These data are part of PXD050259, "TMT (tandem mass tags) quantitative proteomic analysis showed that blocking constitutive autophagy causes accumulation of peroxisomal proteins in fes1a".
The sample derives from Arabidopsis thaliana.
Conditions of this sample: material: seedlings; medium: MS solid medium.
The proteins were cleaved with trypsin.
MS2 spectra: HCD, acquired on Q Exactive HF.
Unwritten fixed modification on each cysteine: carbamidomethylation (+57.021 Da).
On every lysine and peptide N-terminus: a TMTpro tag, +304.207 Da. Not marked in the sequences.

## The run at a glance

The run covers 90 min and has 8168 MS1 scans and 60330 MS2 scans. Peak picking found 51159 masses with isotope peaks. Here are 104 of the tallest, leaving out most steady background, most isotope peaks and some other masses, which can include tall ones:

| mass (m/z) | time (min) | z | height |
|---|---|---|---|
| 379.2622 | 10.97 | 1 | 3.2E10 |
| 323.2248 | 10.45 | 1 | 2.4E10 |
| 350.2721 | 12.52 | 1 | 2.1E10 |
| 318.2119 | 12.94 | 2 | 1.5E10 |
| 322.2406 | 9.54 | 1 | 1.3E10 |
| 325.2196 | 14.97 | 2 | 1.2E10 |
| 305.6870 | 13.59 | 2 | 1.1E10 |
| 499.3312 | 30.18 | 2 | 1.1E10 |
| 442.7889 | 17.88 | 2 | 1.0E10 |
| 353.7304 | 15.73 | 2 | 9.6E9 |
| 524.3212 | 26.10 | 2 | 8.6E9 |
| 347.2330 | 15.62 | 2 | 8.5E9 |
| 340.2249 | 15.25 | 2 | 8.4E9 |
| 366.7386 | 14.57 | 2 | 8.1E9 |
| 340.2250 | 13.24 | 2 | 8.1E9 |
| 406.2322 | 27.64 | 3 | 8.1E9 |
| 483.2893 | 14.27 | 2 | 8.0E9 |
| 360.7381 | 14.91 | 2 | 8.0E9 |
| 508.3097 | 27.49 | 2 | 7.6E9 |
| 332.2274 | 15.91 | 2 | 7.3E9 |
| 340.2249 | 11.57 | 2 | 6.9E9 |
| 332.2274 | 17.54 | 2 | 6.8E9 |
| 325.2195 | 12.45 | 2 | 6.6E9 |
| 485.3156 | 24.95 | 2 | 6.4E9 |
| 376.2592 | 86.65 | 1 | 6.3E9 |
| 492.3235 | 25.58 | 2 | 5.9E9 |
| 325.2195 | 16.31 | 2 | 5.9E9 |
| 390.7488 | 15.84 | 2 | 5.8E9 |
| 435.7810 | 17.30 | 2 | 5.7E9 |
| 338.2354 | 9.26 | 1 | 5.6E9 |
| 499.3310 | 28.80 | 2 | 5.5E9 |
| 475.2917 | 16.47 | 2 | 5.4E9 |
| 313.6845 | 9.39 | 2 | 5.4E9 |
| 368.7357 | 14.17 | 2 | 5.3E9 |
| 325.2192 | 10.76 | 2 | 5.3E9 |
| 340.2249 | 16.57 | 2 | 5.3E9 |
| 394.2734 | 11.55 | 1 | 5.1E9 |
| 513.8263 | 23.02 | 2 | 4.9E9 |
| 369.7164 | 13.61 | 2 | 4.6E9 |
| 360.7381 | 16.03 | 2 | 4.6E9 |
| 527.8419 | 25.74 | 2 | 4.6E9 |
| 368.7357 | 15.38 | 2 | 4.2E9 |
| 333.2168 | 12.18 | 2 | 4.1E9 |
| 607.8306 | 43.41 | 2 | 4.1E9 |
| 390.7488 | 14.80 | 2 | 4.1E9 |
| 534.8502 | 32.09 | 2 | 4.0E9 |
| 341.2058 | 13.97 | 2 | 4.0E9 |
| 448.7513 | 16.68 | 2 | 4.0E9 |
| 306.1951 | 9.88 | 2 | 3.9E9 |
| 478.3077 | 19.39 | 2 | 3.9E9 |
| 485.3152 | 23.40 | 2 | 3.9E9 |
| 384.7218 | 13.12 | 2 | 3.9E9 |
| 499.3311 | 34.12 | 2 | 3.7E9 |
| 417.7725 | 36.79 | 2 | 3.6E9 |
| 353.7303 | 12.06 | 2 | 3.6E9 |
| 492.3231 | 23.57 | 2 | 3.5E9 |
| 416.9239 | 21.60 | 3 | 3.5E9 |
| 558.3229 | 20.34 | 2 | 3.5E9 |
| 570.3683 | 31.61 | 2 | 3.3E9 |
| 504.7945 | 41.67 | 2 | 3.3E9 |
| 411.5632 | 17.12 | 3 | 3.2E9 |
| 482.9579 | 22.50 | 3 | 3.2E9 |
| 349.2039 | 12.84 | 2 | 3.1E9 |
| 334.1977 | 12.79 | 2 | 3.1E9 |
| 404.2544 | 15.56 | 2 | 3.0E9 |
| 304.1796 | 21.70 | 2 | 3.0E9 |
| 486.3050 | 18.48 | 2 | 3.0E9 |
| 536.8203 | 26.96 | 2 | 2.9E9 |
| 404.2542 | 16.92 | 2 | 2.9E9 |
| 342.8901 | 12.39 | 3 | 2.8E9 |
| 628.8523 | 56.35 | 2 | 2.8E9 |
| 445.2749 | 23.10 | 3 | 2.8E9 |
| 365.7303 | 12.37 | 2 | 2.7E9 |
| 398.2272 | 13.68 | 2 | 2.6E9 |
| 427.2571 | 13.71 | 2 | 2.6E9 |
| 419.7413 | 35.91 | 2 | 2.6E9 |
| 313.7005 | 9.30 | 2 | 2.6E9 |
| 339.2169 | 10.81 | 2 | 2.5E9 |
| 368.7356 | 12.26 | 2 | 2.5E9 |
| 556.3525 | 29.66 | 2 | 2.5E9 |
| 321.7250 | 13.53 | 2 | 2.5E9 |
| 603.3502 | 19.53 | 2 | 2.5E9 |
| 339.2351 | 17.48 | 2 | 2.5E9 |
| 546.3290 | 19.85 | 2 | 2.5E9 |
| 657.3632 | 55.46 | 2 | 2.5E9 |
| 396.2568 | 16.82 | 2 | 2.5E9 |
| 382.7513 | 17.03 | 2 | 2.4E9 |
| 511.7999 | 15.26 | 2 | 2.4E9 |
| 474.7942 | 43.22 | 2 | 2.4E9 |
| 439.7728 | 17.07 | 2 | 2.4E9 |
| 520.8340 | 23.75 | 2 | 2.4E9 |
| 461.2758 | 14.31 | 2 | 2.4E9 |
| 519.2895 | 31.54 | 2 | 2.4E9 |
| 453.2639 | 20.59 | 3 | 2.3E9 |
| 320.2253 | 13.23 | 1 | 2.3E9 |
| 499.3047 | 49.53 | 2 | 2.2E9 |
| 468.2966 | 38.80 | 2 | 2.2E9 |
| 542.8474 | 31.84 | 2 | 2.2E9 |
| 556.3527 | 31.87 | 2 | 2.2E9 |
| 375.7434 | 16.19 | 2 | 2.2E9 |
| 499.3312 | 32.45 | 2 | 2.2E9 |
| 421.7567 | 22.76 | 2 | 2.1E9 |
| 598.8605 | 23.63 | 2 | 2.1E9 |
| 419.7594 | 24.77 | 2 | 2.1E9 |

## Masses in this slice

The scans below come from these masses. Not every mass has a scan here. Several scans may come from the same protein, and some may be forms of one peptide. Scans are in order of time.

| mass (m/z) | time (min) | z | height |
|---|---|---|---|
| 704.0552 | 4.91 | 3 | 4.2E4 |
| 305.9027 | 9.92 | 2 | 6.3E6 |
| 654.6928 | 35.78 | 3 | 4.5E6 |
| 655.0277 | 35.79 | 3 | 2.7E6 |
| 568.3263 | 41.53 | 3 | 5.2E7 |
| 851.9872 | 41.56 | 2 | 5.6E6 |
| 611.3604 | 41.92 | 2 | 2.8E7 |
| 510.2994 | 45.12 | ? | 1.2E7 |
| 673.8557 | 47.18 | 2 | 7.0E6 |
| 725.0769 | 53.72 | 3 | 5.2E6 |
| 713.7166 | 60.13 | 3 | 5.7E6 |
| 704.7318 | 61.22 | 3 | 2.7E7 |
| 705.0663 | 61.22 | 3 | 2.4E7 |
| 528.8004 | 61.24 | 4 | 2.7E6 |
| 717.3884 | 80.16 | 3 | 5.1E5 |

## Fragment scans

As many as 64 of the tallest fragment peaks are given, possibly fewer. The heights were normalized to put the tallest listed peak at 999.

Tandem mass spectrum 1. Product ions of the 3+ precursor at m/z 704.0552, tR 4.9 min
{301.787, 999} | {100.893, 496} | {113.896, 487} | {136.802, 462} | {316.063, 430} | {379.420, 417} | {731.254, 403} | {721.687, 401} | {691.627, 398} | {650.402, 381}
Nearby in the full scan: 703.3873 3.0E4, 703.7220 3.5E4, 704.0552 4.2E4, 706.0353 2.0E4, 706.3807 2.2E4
ID: M(+15.99)DDETSVKEK
Confidence in the match: long shot, 35%
Lower-ranked matches: another sequence or form [likely, 65%]
Fragment assignments:
{301.787, 999} unassigned | {100.893, 496} unassigned | {113.896, 487} unassigned | {136.802, 462} unassigned | {316.063, 430} unassigned | {379.420, 417} unassigned | {731.254, 403} unassigned | {721.687, 401} unassigned | {691.627, 398} unassigned | {650.402, 381} y6++

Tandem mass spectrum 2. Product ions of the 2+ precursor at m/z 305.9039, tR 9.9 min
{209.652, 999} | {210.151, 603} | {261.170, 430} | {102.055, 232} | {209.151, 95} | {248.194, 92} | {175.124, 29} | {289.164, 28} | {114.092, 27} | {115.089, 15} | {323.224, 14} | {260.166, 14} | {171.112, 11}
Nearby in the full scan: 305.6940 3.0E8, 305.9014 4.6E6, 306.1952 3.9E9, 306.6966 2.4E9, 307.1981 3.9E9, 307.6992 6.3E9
ID: unidentified

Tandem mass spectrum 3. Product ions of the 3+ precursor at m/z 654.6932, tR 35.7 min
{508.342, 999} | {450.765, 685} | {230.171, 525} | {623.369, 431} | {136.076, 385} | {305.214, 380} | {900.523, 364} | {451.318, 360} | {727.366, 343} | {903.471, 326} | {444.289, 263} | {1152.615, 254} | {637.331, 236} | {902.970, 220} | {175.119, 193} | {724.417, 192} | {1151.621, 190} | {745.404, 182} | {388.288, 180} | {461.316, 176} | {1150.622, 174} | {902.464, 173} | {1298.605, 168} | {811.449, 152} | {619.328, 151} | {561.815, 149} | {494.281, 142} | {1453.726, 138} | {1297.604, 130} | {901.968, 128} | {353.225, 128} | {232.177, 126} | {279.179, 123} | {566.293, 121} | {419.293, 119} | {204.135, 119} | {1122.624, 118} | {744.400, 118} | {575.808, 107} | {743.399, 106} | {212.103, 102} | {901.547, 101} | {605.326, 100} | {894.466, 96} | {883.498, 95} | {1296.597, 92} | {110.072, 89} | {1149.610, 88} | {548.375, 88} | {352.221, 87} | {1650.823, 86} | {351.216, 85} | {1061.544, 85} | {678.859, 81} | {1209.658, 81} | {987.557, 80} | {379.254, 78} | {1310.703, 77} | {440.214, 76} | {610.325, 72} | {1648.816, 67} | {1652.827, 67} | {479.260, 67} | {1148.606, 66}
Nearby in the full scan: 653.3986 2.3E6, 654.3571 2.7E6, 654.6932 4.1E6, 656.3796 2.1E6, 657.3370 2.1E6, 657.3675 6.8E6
ID: RPNIDSYSTN(+0.98)GK via the M+1 peak
Confidence in the match: very likely, 90%
Lower-ranked matches: none in contention
Fragment assignments:
{508.342, 999} y2 | {450.765, 685} b5++ | {230.171, 525} unassigned | {623.369, 431} y3 | {136.076, 385} immonium Y | {305.214, 380} whole tag | {900.523, 364} b5 | {451.318, 360} y1 | {727.366, 343} b10++ | {903.471, 326} unassigned | {444.289, 263} unassigned | {1152.615, 254} b7 M+2 | {637.331, 236} unassigned | {902.970, 220} unassigned | {175.119, 193} unassigned | {724.417, 192} y4 | {1151.621, 190} b7 M+1 | {745.404, 182} unassigned | {388.288, 180} unassigned | {461.316, 176} b1 | {1150.622, 174} b7 | {902.464, 173} unassigned | {1298.605, 168} unassigned | {811.449, 152} y5 | {619.328, 151} b8++ | {561.815, 149} unassigned | {494.281, 142} b6++ | {1453.726, 138} b10 | {1297.604, 130} unassigned | {901.968, 128} unassigned | {353.225, 128} unassigned | {232.177, 126} unassigned | {279.179, 123} unassigned | {566.293, 121} unassigned | {419.293, 119} unassigned | {204.135, 119} unassigned | {1122.624, 118} a7 | {744.400, 118} unassigned | {575.808, 107} b7++ | {743.399, 106} unassigned | {212.103, 102} int PN | {901.547, 101} unassigned | {605.326, 100} unassigned | {894.466, 96} unassigned | {883.498, 95} b5-NH3 | {1296.597, 92} unassigned | {110.072, 89} unassigned | {1149.610, 88} unassigned | {548.375, 88} unassigned | {352.221, 87} unassigned | {1650.823, 86} unassigned | {351.216, 85} unassigned | {1061.544, 85} y7 | {678.859, 81} unassigned | {1209.658, 81} unassigned | {987.557, 80} b6 | {379.254, 78} unassigned | {1310.703, 77} unassigned | {440.214, 76} int PNID | {610.325, 72} b8-H2O++ | {1648.816, 67} unassigned | {1652.827, 67} unassigned | {479.260, 67} unassigned | {1148.606, 66} unassigned

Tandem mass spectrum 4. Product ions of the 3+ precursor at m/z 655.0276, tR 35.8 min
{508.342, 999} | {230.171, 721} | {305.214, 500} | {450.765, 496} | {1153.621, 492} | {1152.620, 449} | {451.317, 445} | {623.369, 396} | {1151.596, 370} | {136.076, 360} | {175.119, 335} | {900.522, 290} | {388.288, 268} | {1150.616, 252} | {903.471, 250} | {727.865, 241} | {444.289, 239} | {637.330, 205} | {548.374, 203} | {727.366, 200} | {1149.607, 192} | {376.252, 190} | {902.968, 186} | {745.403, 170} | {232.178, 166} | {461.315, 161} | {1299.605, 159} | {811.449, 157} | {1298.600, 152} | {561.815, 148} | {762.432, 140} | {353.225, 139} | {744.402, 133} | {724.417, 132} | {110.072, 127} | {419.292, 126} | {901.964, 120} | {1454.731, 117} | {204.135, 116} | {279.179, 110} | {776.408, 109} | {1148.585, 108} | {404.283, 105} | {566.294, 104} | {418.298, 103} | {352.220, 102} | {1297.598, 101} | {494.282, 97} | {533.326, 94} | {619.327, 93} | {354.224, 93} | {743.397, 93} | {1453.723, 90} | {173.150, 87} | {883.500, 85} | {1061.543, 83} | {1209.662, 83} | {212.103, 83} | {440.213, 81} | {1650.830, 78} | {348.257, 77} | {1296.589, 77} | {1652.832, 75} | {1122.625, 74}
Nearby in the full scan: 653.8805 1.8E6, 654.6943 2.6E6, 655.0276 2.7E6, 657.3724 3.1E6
ID: RPNIDSYSTN(+0.98)GK via the M+2 peak
Confidence in the match: very likely, 90%
Lower-ranked matches: none in contention
Fragment assignments:
{508.342, 999} y2 | {230.171, 721} unassigned | {305.214, 500} whole tag | {450.765, 496} b5++ | {1153.621, 492} unassigned | {1152.620, 449} unassigned | {451.317, 445} y1 | {623.369, 396} y3 | {1151.596, 370} unassigned | {136.076, 360} immonium Y | {175.119, 335} unassigned | {900.522, 290} b5 | {388.288, 268} unassigned | {1150.616, 252} b7 | {903.471, 250} unassigned | {727.865, 241} b10++ M+1 | {444.289, 239} unassigned | {637.330, 205} unassigned | {548.374, 203} unassigned | {727.366, 200} b10++ | {1149.607, 192} unassigned | {376.252, 190} unassigned | {902.968, 186} unassigned | {745.403, 170} unassigned | {232.178, 166} unassigned | {461.315, 161} b1 | {1299.605, 159} unassigned | {811.449, 157} y5 | {1298.600, 152} unassigned | {561.815, 148} unassigned | {762.432, 140} unassigned | {353.225, 139} unassigned | {744.402, 133} unassigned | {724.417, 132} y4 | {110.072, 127} unassigned | {419.292, 126} unassigned | {901.964, 120} unassigned | {1454.731, 117} b10 M+1 | {204.135, 116} unassigned | {279.179, 110} unassigned | {776.408, 109} unassigned | {1148.585, 108} unassigned | {404.283, 105} unassigned | {566.294, 104} unassigned | {418.298, 103} unassigned | {352.220, 102} unassigned | {1297.598, 101} unassigned | {494.282, 97} b6++ | {533.326, 94} unassigned | {619.327, 93} b8++ | {354.224, 93} unassigned | {743.397, 93} unassigned | {1453.723, 90} b10 | {173.150, 87} unassigned | {883.500, 85} b5-NH3 | {1061.543, 83} y7 | {1209.662, 83} unassigned | {212.103, 83} unassigned | {440.213, 81} int PNID | {1650.830, 78} unassigned | {348.257, 77} unassigned | {1296.589, 77} unassigned | {1652.832, 75} unassigned | {1122.625, 74} a7

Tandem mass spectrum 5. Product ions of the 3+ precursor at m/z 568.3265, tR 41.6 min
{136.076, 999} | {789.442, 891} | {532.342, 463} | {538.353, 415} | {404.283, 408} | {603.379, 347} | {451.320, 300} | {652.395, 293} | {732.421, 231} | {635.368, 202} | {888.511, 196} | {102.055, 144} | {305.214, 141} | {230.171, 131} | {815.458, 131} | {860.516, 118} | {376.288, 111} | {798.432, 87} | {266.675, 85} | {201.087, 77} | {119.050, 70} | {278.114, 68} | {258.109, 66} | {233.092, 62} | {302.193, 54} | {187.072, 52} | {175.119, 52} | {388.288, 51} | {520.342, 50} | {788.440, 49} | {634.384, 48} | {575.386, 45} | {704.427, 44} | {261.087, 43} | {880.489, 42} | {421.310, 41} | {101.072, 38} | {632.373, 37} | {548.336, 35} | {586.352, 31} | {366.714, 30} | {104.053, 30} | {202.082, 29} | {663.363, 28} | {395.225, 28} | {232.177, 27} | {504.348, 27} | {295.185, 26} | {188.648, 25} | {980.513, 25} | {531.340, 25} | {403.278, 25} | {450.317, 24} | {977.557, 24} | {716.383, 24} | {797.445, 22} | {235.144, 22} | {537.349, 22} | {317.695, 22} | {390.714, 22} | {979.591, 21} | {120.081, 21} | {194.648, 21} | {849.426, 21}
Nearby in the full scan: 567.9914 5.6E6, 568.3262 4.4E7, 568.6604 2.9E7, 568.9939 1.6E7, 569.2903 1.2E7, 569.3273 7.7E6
ID: VQAEGVYNSK
Confidence in the match: near certain, 99%
Lower-ranked matches: none in contention
Fragment assignments:
{136.076, 999} immonium Y | {789.442, 891} b5 | {532.342, 463} b2 | {538.353, 415} y2 | {404.283, 408} b1 | {603.379, 347} b3 | {451.320, 300} y1 | {652.395, 293} y3 | {732.421, 231} b4 | {635.368, 202} y3-NH3 | {888.511, 196} b6 | {102.055, 144} immonium E | {305.214, 141} whole tag | {230.171, 131} unassigned | {815.458, 131} y4 | {860.516, 118} a6 | {376.288, 111} a1 | {798.432, 87} y4-NH3 | {266.675, 85} unassigned | {201.087, 77} int AE | {119.050, 70} unassigned | {278.114, 68} int YN | {258.109, 66} int AEG | {233.092, 62} unassigned | {302.193, 54} unassigned | {187.072, 52} int EG | {175.119, 52} unassigned | {388.288, 51} unassigned | {520.342, 50} y2-H2O | {788.440, 49} unassigned | {634.384, 48} y3-H2O | {575.386, 45} a3 | {704.427, 44} a4 | {261.087, 43} unassigned | {880.489, 42} unassigned | {421.310, 41} unassigned | {101.072, 38} immonium Q | {632.373, 37} unassigned | {548.336, 35} unassigned | {586.352, 31} b3-NH3 | {366.714, 30} unassigned | {104.053, 30} unassigned | {202.082, 29} int NS | {663.363, 28} unassigned | {395.225, 28} unassigned | {232.177, 27} unassigned | {504.348, 27} a2 | {295.185, 26} unassigned | {188.648, 25} unassigned | {980.513, 25} unassigned | {531.340, 25} unassigned | {403.278, 25} unassigned | {450.317, 24} unassigned | {977.557, 24} unassigned | {716.383, 24} unassigned | {797.445, 22} y4-H2O | {235.144, 22} unassigned | {537.349, 22} unassigned | {317.695, 22} y3-H2O++ | {390.714, 22} unassigned | {979.591, 21} unassigned | {120.081, 21} unassigned | {194.648, 21} unassigned | {849.426, 21} unassigned

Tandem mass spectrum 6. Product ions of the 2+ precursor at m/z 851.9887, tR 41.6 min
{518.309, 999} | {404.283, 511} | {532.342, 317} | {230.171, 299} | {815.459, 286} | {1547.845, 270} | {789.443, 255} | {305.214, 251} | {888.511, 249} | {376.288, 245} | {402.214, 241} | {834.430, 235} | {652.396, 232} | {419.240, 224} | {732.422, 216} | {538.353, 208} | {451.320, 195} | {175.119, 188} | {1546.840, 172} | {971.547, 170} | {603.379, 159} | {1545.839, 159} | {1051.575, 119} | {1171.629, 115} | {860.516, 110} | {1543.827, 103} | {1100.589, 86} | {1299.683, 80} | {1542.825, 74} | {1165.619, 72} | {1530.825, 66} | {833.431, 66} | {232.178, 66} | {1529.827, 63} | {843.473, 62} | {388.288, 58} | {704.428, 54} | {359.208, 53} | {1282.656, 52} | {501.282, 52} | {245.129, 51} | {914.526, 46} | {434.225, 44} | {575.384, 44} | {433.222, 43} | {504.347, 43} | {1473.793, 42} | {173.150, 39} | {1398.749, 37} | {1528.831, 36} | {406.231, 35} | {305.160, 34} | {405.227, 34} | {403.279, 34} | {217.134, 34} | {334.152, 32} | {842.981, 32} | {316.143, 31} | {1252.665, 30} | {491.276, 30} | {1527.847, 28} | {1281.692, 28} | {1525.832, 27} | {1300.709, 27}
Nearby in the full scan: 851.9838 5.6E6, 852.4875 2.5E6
Same neutral mass as scan 5, at another charge and at about the same time. The peaks in common include scan 5's b3, b4, b5, b6, y1, y2, y3 and y4.
ID: VQAEGVYNSK
Confidence in the match: near certain, 99%
Lower-ranked matches: none in contention
Fragment assignments:
{518.309, 999} unassigned | {404.283, 511} b1 | {532.342, 317} b2 | {230.171, 299} unassigned | {815.459, 286} y4 | {1547.845, 270} unassigned | {789.443, 255} b5 | {305.214, 251} whole tag | {888.511, 249} b6 | {376.288, 245} a1 | {402.214, 241} unassigned | {834.430, 235} unassigned | {652.396, 232} y3 | {419.240, 224} unassigned | {732.422, 216} b4 | {538.353, 208} y2 | {451.320, 195} y1 | {175.119, 188} unassigned | {1546.840, 172} unassigned | {971.547, 170} y6 | {603.379, 159} b3 | {1545.839, 159} unassigned | {1051.575, 119} b7 | {1171.629, 115} y8 | {860.516, 110} a6 | {1543.827, 103} unassigned | {1100.589, 86} y7 | {1299.683, 80} y9 | {1542.825, 74} unassigned | {1165.619, 72} b8 | {1530.825, 66} unassigned | {833.431, 66} unassigned | {232.178, 66} unassigned | {1529.827, 63} unassigned | {843.473, 62} p-NH3++ | {388.288, 58} unassigned | {704.428, 54} a4 | {359.208, 53} unassigned | {1282.656, 52} y9-NH3 | {501.282, 52} unassigned | {245.129, 51} unassigned | {914.526, 46} y5 | {434.225, 44} unassigned | {575.384, 44} a3 | {433.222, 43} unassigned | {504.347, 43} a2 | {1473.793, 42} unassigned | {173.150, 39} unassigned | {1398.749, 37} unassigned | {1528.831, 36} unassigned | {406.231, 35} unassigned | {305.160, 34} unassigned | {405.227, 34} unassigned | {403.279, 34} unassigned | {217.134, 34} unassigned | {334.152, 32} unassigned | {842.981, 32} p-H2O++ | {316.143, 31} unassigned | {1252.665, 30} unassigned | {491.276, 30} unassigned | {1527.847, 28} unassigned | {1281.692, 28} unassigned | {1525.832, 27} unassigned | {1300.709, 27} unassigned

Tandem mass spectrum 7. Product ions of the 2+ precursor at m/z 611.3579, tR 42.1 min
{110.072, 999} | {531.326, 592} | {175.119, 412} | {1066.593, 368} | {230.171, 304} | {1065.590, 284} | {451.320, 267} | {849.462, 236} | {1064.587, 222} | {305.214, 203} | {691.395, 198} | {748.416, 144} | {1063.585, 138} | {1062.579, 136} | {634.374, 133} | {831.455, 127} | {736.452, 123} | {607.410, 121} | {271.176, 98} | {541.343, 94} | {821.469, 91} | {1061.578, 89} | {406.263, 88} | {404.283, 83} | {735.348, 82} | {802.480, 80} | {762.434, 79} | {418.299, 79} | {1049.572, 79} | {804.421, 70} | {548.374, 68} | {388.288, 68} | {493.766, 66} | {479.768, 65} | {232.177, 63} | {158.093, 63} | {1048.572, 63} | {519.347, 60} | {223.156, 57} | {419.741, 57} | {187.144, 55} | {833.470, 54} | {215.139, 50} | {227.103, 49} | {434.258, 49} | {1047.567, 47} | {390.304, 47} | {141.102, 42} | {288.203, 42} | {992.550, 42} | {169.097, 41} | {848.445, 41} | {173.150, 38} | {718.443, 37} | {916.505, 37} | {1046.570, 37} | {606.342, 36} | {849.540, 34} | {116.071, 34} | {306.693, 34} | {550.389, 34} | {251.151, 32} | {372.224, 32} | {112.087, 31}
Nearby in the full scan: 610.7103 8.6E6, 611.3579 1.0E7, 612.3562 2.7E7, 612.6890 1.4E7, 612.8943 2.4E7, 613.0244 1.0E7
ID: LSADAATIR
Confidence in the match: near certain, 99%
Lower-ranked matches: none in contention
Fragment assignments:
{110.072, 999} unassigned | {531.326, 592} y5 | {175.119, 412} y1 | {1066.593, 368} unassigned | {230.171, 304} unassigned | {1065.590, 284} unassigned | {451.320, 267} unassigned | {849.462, 236} unassigned | {1064.587, 222} unassigned | {305.214, 203} whole tag | {691.395, 198} b4 | {748.416, 144} unassigned | {1063.585, 138} unassigned | {1062.579, 136} unassigned | {634.374, 133} unassigned | {831.455, 127} unassigned | {736.452, 123} unassigned | {607.410, 121} unassigned | {271.176, 98} y2-NH3 | {541.343, 94} unassigned | {821.469, 91} unassigned | {1061.578, 89} unassigned | {406.263, 88} unassigned | {404.283, 83} unassigned | {735.348, 82} unassigned | {802.480, 80} unassigned | {762.434, 79} b5 | {418.299, 79} b1 | {1049.572, 79} unassigned | {804.421, 70} y8 | {548.374, 68} a3 | {388.288, 68} unassigned | {493.766, 66} unassigned | {479.768, 65} unassigned | {232.177, 63} unassigned | {158.093, 63} y1-NH3 | {1048.572, 63} unassigned | {519.347, 60} unassigned | {223.156, 57} unassigned | {419.741, 57} unassigned | {187.144, 55} unassigned | {833.470, 54} b6 | {215.139, 50} unassigned | {227.103, 49} unassigned | {434.258, 49} unassigned | {1047.567, 47} unassigned | {390.304, 47} a1 | {141.102, 42} unassigned | {288.203, 42} y2 | {992.550, 42} unassigned | {169.097, 41} unassigned | {848.445, 41} unassigned | {173.150, 38} unassigned | {718.443, 37} unassigned | {916.505, 37} b7-H2O | {1046.570, 37} unassigned | {606.342, 36} unassigned | {849.540, 34} unassigned | {116.071, 34} unassigned | {306.693, 34} unassigned | {550.389, 34} unassigned | {251.151, 32} unassigned | {372.224, 32} y3-NH3 | {112.087, 31} immonium R-NH3
Probably mixed in: TIDGGTHIEGVK, charge 3, m/z 612.36; its peaks: y1 451.320, b2 519.347, y2 550.389, y3 607.410, b3 634.374, y4 736.452, b5 748.416, b6 849.462, y5 849.540

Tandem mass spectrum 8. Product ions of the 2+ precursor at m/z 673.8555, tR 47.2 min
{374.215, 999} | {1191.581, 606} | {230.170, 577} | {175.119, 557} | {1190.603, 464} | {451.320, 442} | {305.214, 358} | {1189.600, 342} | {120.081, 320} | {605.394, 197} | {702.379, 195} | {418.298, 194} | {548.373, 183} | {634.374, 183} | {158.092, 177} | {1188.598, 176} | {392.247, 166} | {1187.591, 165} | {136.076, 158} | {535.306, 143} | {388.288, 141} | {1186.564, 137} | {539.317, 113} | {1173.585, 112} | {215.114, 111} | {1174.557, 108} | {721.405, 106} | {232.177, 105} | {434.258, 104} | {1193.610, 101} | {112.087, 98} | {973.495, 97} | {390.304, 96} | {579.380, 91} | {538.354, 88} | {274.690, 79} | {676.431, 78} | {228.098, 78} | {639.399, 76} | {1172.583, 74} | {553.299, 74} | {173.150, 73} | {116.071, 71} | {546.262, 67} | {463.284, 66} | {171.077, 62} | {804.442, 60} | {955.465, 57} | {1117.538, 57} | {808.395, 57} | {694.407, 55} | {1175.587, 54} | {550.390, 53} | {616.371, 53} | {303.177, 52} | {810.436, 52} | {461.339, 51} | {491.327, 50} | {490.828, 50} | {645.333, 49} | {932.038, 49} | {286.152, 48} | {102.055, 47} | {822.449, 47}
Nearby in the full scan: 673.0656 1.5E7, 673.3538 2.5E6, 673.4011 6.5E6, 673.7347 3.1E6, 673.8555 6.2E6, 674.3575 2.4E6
ID: SFYVGDAAGR
Confidence in the match: near certain, 99%
Lower-ranked matches: none in contention
Fragment assignments:
{374.215, 999} y4 | {1191.581, 606} unassigned | {230.170, 577} unassigned | {175.119, 557} y1 | {1190.603, 464} unassigned | {451.320, 442} unassigned | {305.214, 358} whole tag | {1189.600, 342} unassigned | {120.081, 320} immonium F | {605.394, 197} unassigned | {702.379, 195} b3 | {418.298, 194} unassigned | {548.373, 183} unassigned | {634.374, 183} unassigned | {158.092, 177} y1-NH3 | {1188.598, 176} unassigned | {392.247, 166} b1 | {1187.591, 165} unassigned | {136.076, 158} immonium Y | {535.306, 143} unassigned | {388.288, 141} unassigned | {1186.564, 137} unassigned | {539.317, 113} b2 | {1173.585, 112} unassigned | {215.114, 111} y2-NH3 | {1174.557, 108} unassigned | {721.405, 106} unassigned | {232.177, 105} unassigned | {434.258, 104} unassigned | {1193.610, 101} unassigned | {112.087, 98} immonium R-NH3 | {973.495, 97} b6 | {390.304, 96} unassigned | {579.380, 91} unassigned | {538.354, 88} unassigned | {274.690, 79} unassigned | {676.431, 78} unassigned | {228.098, 78} unassigned | {639.399, 76} unassigned | {1172.583, 74} b9 | {553.299, 74} unassigned | {173.150, 73} unassigned | {116.071, 71} unassigned | {546.262, 67} y6 | {463.284, 66} unassigned | {171.077, 62} unassigned | {804.442, 60} unassigned | {955.465, 57} y9 | {1117.538, 57} unassigned | {808.395, 57} y8 | {694.407, 55} unassigned | {1175.587, 54} unassigned | {550.390, 53} unassigned | {616.371, 53} unassigned | {303.177, 52} y3 | {810.436, 52} unassigned | {461.339, 51} unassigned | {491.327, 50} unassigned | {490.828, 50} unassigned | {645.333, 49} y7 | {932.038, 49} unassigned | {286.152, 48} y3-NH3 | {102.055, 47} unassigned | {822.449, 47} unassigned
Probably mixed in: ETVSTSEGTFAGPK, charge 3, m/z 673.70; its peaks: y1 451.320, b2 535.306, y2 548.373, y3 605.394, b3 634.374, y4 676.431, b4 721.405, b5 822.449

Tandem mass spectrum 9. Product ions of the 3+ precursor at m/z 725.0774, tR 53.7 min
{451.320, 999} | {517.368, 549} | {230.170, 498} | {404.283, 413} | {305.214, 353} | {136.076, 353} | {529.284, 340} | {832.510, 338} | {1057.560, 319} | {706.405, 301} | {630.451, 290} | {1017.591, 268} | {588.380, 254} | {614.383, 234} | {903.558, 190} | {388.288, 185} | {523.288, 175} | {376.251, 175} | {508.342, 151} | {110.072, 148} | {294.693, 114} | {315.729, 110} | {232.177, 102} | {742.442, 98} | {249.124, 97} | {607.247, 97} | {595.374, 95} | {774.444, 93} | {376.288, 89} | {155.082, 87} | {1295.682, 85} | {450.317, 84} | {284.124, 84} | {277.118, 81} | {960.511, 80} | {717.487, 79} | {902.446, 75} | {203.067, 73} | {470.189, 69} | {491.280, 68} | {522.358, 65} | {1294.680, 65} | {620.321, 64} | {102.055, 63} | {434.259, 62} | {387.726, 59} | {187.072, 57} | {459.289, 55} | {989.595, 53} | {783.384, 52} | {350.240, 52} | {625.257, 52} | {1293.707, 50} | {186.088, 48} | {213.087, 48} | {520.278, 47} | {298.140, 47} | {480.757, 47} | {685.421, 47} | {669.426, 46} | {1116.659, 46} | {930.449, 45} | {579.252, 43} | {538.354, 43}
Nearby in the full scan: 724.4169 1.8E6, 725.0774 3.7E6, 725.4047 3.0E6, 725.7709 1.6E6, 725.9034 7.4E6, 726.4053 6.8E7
ID: VILSDANVPGEGEHK
Confidence in the match: near certain, 99%
Lower-ranked matches: none in contention
Fragment assignments:
{451.320, 999} y1 | {517.368, 549} b2 | {230.170, 498} unassigned | {404.283, 413} b1 | {305.214, 353} whole tag | {136.076, 353} unassigned | {529.284, 340} y7++ | {832.510, 338} b5 | {1057.560, 319} y7 | {706.405, 301} unassigned | {630.451, 290} b3 | {1017.591, 268} b7 | {588.380, 254} y2 | {614.383, 234} unassigned | {903.558, 190} unassigned | {388.288, 185} unassigned | {523.288, 175} unassigned | {376.251, 175} unassigned | {508.342, 151} unassigned | {110.072, 148} immonium H | {294.693, 114} y2++ | {315.729, 110} unassigned | {232.177, 102} unassigned | {742.442, 98} unassigned | {249.124, 97} unassigned | {607.247, 97} int PGEGEH | {595.374, 95} unassigned | {774.444, 93} y4 | {376.288, 89} a1 | {155.082, 87} int PG | {1295.682, 85} unassigned | {450.317, 84} unassigned | {284.124, 84} int PGE | {277.118, 81} unassigned | {960.511, 80} y6 | {717.487, 79} b4 | {902.446, 75} unassigned | {203.067, 73} int SD | {470.189, 69} int PGEGE | {491.280, 68} unassigned | {522.358, 65} unassigned | {1294.680, 65} unassigned | {620.321, 64} unassigned | {102.055, 63} immonium E | {434.259, 62} unassigned | {387.726, 59} y4++ | {187.072, 57} int DA | {459.289, 55} unassigned | {989.595, 53} a7 | {783.384, 52} unassigned | {350.240, 52} unassigned | {625.257, 52} unassigned | {1293.707, 50} unassigned | {186.088, 48} int AN | {213.087, 48} unassigned | {520.278, 47} y7-H2O++ | {298.140, 47} unassigned | {480.757, 47} y6++ | {685.421, 47} unassigned | {669.426, 46} unassigned | {1116.659, 46} b8 | {930.449, 45} unassigned | {579.252, 43} unassigned | {538.354, 43} unassigned

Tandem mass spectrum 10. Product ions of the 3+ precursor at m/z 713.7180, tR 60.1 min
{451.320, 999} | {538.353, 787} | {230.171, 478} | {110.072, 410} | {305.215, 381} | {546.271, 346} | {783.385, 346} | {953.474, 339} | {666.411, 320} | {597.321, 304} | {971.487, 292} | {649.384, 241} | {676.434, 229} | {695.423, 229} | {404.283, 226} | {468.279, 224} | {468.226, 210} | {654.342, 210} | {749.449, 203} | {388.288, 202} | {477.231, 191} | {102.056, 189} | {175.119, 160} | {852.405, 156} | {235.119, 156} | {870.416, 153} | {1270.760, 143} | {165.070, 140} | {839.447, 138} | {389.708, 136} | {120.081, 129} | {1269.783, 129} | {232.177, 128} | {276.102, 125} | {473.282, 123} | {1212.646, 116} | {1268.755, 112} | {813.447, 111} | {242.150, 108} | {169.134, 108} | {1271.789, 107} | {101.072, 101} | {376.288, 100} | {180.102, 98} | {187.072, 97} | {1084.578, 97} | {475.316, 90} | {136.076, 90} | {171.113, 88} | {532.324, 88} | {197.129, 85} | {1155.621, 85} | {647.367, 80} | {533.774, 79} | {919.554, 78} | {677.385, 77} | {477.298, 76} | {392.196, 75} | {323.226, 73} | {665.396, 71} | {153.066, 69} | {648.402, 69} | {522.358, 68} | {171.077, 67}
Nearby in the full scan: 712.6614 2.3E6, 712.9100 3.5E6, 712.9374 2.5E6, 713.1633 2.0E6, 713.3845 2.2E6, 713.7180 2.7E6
ID: YEGESTLAGLM(+15.99)QSK via the M+1 peak
Confidence in the match: very likely, 90%
Lower-ranked matches: none in contention
Fragment assignments:
{451.320, 999} y1 | {538.353, 787} y2 | {230.171, 478} unassigned | {110.072, 410} unassigned | {305.215, 381} whole tag | {546.271, 346} unassigned | {783.385, 346} b4 | {953.474, 339} unassigned | {666.411, 320} y3 | {597.321, 304} b2 | {971.487, 292} unassigned | {649.384, 241} y3-NH3 | {676.434, 229} unassigned | {695.423, 229} unassigned | {404.283, 226} unassigned | {468.279, 224} b1 | {468.226, 210} unassigned | {654.342, 210} b3 | {749.449, 203} y4-CH4SO | {388.288, 202} unassigned | {477.231, 191} unassigned | {102.056, 189} immonium E | {175.119, 160} unassigned | {852.405, 156} b5-H2O | {235.119, 156} unassigned | {870.416, 153} b5 | {1270.760, 143} unassigned | {165.070, 140} unassigned | {839.447, 138} unassigned | {389.708, 136} unassigned | {120.081, 129} unassigned | {1269.783, 129} unassigned | {232.177, 128} unassigned | {276.102, 125} unassigned | {473.282, 123} unassigned | {1212.646, 116} unassigned | {1268.755, 112} unassigned | {813.447, 111} y4 | {242.150, 108} int LAG | {169.134, 108} unassigned | {1271.789, 107} unassigned | {101.072, 101} immonium Q | {376.288, 100} unassigned | {180.102, 98} unassigned | {187.072, 97} unassigned | {1084.578, 97} unassigned | {475.316, 90} unassigned | {136.076, 90} immonium Y | {171.113, 88} unassigned | {532.324, 88} unassigned | {197.129, 85} unassigned | {1155.621, 85} unassigned | {647.367, 80} unassigned | {533.774, 79} unassigned | {919.554, 78} y6-CH4SO | {677.385, 77} unassigned | {477.298, 76} unassigned | {392.196, 75} unassigned | {323.226, 73} unassigned | {665.396, 71} unassigned | {153.066, 69} unassigned | {648.402, 69} y3-H2O | {522.358, 68} unassigned | {171.077, 67} unassigned

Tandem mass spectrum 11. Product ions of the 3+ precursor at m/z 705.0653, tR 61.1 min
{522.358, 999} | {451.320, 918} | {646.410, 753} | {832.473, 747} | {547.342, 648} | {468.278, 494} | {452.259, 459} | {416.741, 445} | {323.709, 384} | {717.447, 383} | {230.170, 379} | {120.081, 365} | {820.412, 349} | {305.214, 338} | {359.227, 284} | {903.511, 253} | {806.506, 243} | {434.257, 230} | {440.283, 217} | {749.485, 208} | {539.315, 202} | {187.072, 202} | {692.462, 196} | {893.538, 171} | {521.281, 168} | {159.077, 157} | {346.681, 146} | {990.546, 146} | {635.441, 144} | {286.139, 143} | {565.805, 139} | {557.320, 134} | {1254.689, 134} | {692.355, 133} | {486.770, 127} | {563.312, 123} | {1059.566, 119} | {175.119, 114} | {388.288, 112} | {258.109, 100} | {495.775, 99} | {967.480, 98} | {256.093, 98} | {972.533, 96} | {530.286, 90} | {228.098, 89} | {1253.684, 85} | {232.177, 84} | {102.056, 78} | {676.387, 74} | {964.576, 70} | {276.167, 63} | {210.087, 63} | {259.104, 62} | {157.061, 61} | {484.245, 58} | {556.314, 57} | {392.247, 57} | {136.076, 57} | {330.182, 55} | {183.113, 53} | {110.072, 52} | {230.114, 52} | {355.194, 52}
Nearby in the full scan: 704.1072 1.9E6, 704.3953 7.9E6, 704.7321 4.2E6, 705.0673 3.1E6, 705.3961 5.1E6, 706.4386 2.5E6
ID: EIVADASSAASGGGLAK via the M+1 peak
Confidence in the match: near certain, 99%
Lower-ranked matches: none in contention
Fragment assignments:
{522.358, 999} y2 | {451.320, 918} y1 | {646.410, 753} b3 | {832.473, 747} b5 | {547.342, 648} b2 | {468.278, 494} unassigned | {452.259, 459} unassigned | {416.741, 445} unassigned | {323.709, 384} unassigned | {717.447, 383} b4 | {230.170, 379} unassigned | {120.081, 365} unassigned | {820.412, 349} unassigned | {305.214, 338} whole tag | {359.227, 284} unassigned | {903.511, 253} b6 | {806.506, 243} y6 | {434.257, 230} b1 | {440.283, 217} unassigned | {749.485, 208} y5 | {539.315, 202} unassigned | {187.072, 202} int AD | {692.462, 196} y4 | {893.538, 171} y7 | {521.281, 168} unassigned | {159.077, 157} int AS | {346.681, 146} unassigned | {990.546, 146} b7 | {635.441, 144} y3 | {286.139, 143} int VAD | {565.805, 139} unassigned | {557.320, 134} unassigned | {1254.689, 134} unassigned | {692.355, 133} unassigned | {486.770, 127} unassigned | {563.312, 123} unassigned | {1059.566, 119} b8-H2O | {175.119, 114} unassigned | {388.288, 112} unassigned | {258.109, 100} int ADA | {495.775, 99} unassigned | {967.480, 98} unassigned | {256.093, 98} unassigned | {972.533, 96} b7-H2O | {530.286, 90} unassigned | {228.098, 89} unassigned | {1253.684, 85} unassigned | {232.177, 84} unassigned | {102.056, 78} immonium E | {676.387, 74} unassigned | {964.576, 70} y8 | {276.167, 63} unassigned | {210.087, 63} unassigned | {259.104, 62} int SGGG | {157.061, 61} unassigned | {484.245, 58} unassigned | {556.314, 57} unassigned | {392.247, 57} unassigned | {136.076, 57} unassigned | {330.182, 55} unassigned | {183.113, 53} unassigned | {110.072, 52} unassigned | {230.114, 52} int SAA | {355.194, 52} unassigned

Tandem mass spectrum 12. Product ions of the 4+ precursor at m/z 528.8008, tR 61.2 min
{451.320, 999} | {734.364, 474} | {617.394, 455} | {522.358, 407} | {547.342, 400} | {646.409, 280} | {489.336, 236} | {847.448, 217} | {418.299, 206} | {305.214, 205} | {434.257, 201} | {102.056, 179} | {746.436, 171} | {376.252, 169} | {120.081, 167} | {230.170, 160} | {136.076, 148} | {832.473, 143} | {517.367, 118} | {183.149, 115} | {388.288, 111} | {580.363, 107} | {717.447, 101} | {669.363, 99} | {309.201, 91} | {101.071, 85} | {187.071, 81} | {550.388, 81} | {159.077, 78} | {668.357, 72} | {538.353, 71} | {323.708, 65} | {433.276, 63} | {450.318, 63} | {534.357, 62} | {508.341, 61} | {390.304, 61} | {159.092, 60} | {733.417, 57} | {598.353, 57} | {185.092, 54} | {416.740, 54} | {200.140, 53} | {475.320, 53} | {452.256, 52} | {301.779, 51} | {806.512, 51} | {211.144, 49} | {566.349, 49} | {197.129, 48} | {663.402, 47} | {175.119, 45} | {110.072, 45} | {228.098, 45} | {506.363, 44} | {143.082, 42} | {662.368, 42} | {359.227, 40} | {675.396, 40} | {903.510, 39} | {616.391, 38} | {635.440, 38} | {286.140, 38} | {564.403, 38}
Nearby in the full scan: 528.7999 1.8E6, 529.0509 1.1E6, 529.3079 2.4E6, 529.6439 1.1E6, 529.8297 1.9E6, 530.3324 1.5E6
ID: EIVADASSAASGGGLAK
Confidence in the match: near certain, 99%
Lower-ranked matches: none in contention
Fragment assignments:
{451.320, 999} y1 | {734.364, 474} unassigned | {617.394, 455} unassigned | {522.358, 407} y2 | {547.342, 400} b2 | {646.409, 280} b3 | {489.336, 236} unassigned | {847.448, 217} unassigned | {418.299, 206} unassigned | {305.214, 205} whole tag | {434.257, 201} b1 | {102.056, 179} immonium E | {746.436, 171} unassigned | {376.252, 169} unassigned | {120.081, 167} unassigned | {230.170, 160} unassigned | {136.076, 148} unassigned | {832.473, 143} b5 | {517.367, 118} unassigned | {183.149, 115} unassigned | {388.288, 111} unassigned | {580.363, 107} unassigned | {717.447, 101} b4 | {669.363, 99} unassigned | {309.201, 91} unassigned | {101.071, 85} unassigned | {187.071, 81} unassigned | {550.388, 81} unassigned | {159.077, 78} unassigned | {668.357, 72} unassigned | {538.353, 71} unassigned | {323.708, 65} unassigned | {433.276, 63} unassigned | {450.318, 63} unassigned | {534.357, 62} unassigned | {508.341, 61} unassigned | {390.304, 61} unassigned | {159.092, 60} unassigned | {733.417, 57} unassigned | {598.353, 57} unassigned | {185.092, 54} unassigned | {416.740, 54} unassigned | {200.140, 53} unassigned | {475.320, 53} unassigned | {452.256, 52} unassigned | {301.779, 51} unassigned | {806.512, 51} y6 | {211.144, 49} unassigned | {566.349, 49} unassigned | {197.129, 48} unassigned | {663.402, 47} unassigned | {175.119, 45} unassigned | {110.072, 45} unassigned | {228.098, 45} unassigned | {506.363, 44} unassigned | {143.082, 42} unassigned | {662.368, 42} unassigned | {359.227, 40} unassigned | {675.396, 40} unassigned | {903.510, 39} b6 | {616.391, 38} unassigned | {635.440, 38} y3 | {286.140, 38} int VAD | {564.403, 38} unassigned

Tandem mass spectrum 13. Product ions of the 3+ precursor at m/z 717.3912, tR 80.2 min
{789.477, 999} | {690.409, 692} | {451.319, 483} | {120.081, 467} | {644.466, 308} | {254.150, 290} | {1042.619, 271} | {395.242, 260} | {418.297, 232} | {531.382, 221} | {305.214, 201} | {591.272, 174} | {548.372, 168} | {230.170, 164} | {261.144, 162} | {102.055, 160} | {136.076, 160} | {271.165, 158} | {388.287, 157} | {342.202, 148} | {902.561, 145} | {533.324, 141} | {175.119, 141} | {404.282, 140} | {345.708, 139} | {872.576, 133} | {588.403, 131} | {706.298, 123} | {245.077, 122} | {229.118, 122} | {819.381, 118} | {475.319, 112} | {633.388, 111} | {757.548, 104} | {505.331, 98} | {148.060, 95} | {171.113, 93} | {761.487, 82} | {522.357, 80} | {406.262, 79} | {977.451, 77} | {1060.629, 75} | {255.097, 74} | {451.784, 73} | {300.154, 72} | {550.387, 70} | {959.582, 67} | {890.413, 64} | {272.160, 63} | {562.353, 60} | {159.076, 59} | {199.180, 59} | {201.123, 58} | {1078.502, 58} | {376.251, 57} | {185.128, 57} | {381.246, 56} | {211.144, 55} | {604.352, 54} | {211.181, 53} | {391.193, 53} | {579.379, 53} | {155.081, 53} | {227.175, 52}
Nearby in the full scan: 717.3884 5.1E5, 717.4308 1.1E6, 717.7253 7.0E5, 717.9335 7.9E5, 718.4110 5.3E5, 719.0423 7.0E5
ID: ILLLDEATSALDAESER
Confidence in the match: near certain, 99%
Lower-ranked matches: none in contention
Fragment assignments:
{789.477, 999} unassigned | {690.409, 692} unassigned | {451.319, 483} unassigned | {120.081, 467} unassigned | {644.466, 308} b3 | {254.150, 290} unassigned | {1042.619, 271} unassigned | {395.242, 260} unassigned | {418.297, 232} b1 | {531.382, 221} b2 | {305.214, 201} whole tag | {591.272, 174} y5 | {548.372, 168} unassigned | {230.170, 164} unassigned | {261.144, 162} unassigned | {102.055, 160} immonium E | {136.076, 160} unassigned | {271.165, 158} unassigned | {388.287, 157} unassigned | {342.202, 148} unassigned | {902.561, 145} unassigned | {533.324, 141} unassigned | {175.119, 141} y1 | {404.282, 140} unassigned | {345.708, 139} unassigned | {872.576, 133} b5 | {588.403, 131} unassigned | {706.298, 123} y6 | {245.077, 122} unassigned | {229.118, 122} unassigned | {819.381, 118} y7 | {475.319, 112} unassigned | {633.388, 111} unassigned | {757.548, 104} b4 | {505.331, 98} unassigned | {148.060, 95} unassigned | {171.113, 93} unassigned | {761.487, 82} unassigned | {522.357, 80} unassigned | {406.262, 79} unassigned | {977.451, 77} y9 | {1060.629, 75} unassigned | {255.097, 74} unassigned | {451.784, 73} unassigned | {300.154, 72} unassigned | {550.387, 70} unassigned | {959.582, 67} unassigned | {890.413, 64} y8 | {272.160, 63} unassigned | {562.353, 60} unassigned | {159.076, 59} unassigned | {199.180, 59} unassigned | {201.123, 58} unassigned | {1078.502, 58} y10 | {376.251, 57} unassigned | {185.128, 57} unassigned | {381.246, 56} unassigned | {211.144, 55} unassigned | {604.352, 54} unassigned | {211.181, 53} unassigned | {391.193, 53} y3 | {579.379, 53} unassigned | {155.081, 53} unassigned | {227.175, 52} unassigned
Probably mixed in: TVGAGVIGTILE, charge 2, m/z 717.43; its peaks: y1 148.060, y2 261.144, b2 505.331, b3 562.353, b4 633.388, b5 690.409, b6 789.477, b7 902.561, b8 959.582, b9 1060.629

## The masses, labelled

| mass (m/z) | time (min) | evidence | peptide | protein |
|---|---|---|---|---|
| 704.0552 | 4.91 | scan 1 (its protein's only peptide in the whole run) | M(+15.99)DDETSVKEK (only a guess) | At1g16930, if the peptide is right (rests on one peptide) |
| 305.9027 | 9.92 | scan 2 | unlabelled | - |
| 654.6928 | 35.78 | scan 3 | RPNIDSYSTN(+0.98)GK via the M+1 peak | ABCB4 |
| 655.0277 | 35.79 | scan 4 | RPNIDSYSTN(+0.98)GK via the M+2 peak | ABCB4 |
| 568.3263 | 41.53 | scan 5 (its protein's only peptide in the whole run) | VQAEGVYNSK | Uncharacterized protein (A0A654EU67) (rests on one peptide) |
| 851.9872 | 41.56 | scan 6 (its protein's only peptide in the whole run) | VQAEGVYNSK | Uncharacterized protein (A0A654EU67) (rests on one peptide) |
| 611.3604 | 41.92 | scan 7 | LSADAATIR | ABCB4 |
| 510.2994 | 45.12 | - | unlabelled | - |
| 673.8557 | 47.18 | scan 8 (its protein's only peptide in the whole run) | SFYVGDAAGR | ZDP (rests on one peptide) |
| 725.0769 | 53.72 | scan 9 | VILSDANVPGEGEHK | XRN2 (or a close relative) |
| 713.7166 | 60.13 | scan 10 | YEGESTLAGLM(+15.99)QSK via the M+1 peak | STN7 |
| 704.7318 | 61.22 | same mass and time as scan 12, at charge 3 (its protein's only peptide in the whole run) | EIVADASSAASGGGLAK | non-specific serine/threonine protein kinase (A0A178UQ32) (rests on one peptide) |
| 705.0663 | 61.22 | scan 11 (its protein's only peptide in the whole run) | EIVADASSAASGGGLAK via the M+1 peak | non-specific serine/threonine protein kinase (A0A178UQ32) (rests on one peptide) |
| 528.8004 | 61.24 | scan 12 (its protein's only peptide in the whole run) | EIVADASSAASGGGLAK | non-specific serine/threonine protein kinase (A0A178UQ32) (rests on one peptide) |
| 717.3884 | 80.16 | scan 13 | ILLLDEATSALDAESER | ABCB4 (or a close relative) |

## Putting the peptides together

- Scans 3, 4, 7 and 13: 3 peptides of ABC transporter B family member 4 (ABCB4, O80725). These scans cover residues 364-375, 543-559 and 825-833 of its 1286 residues. 1 of the peptides could also come from a close relative.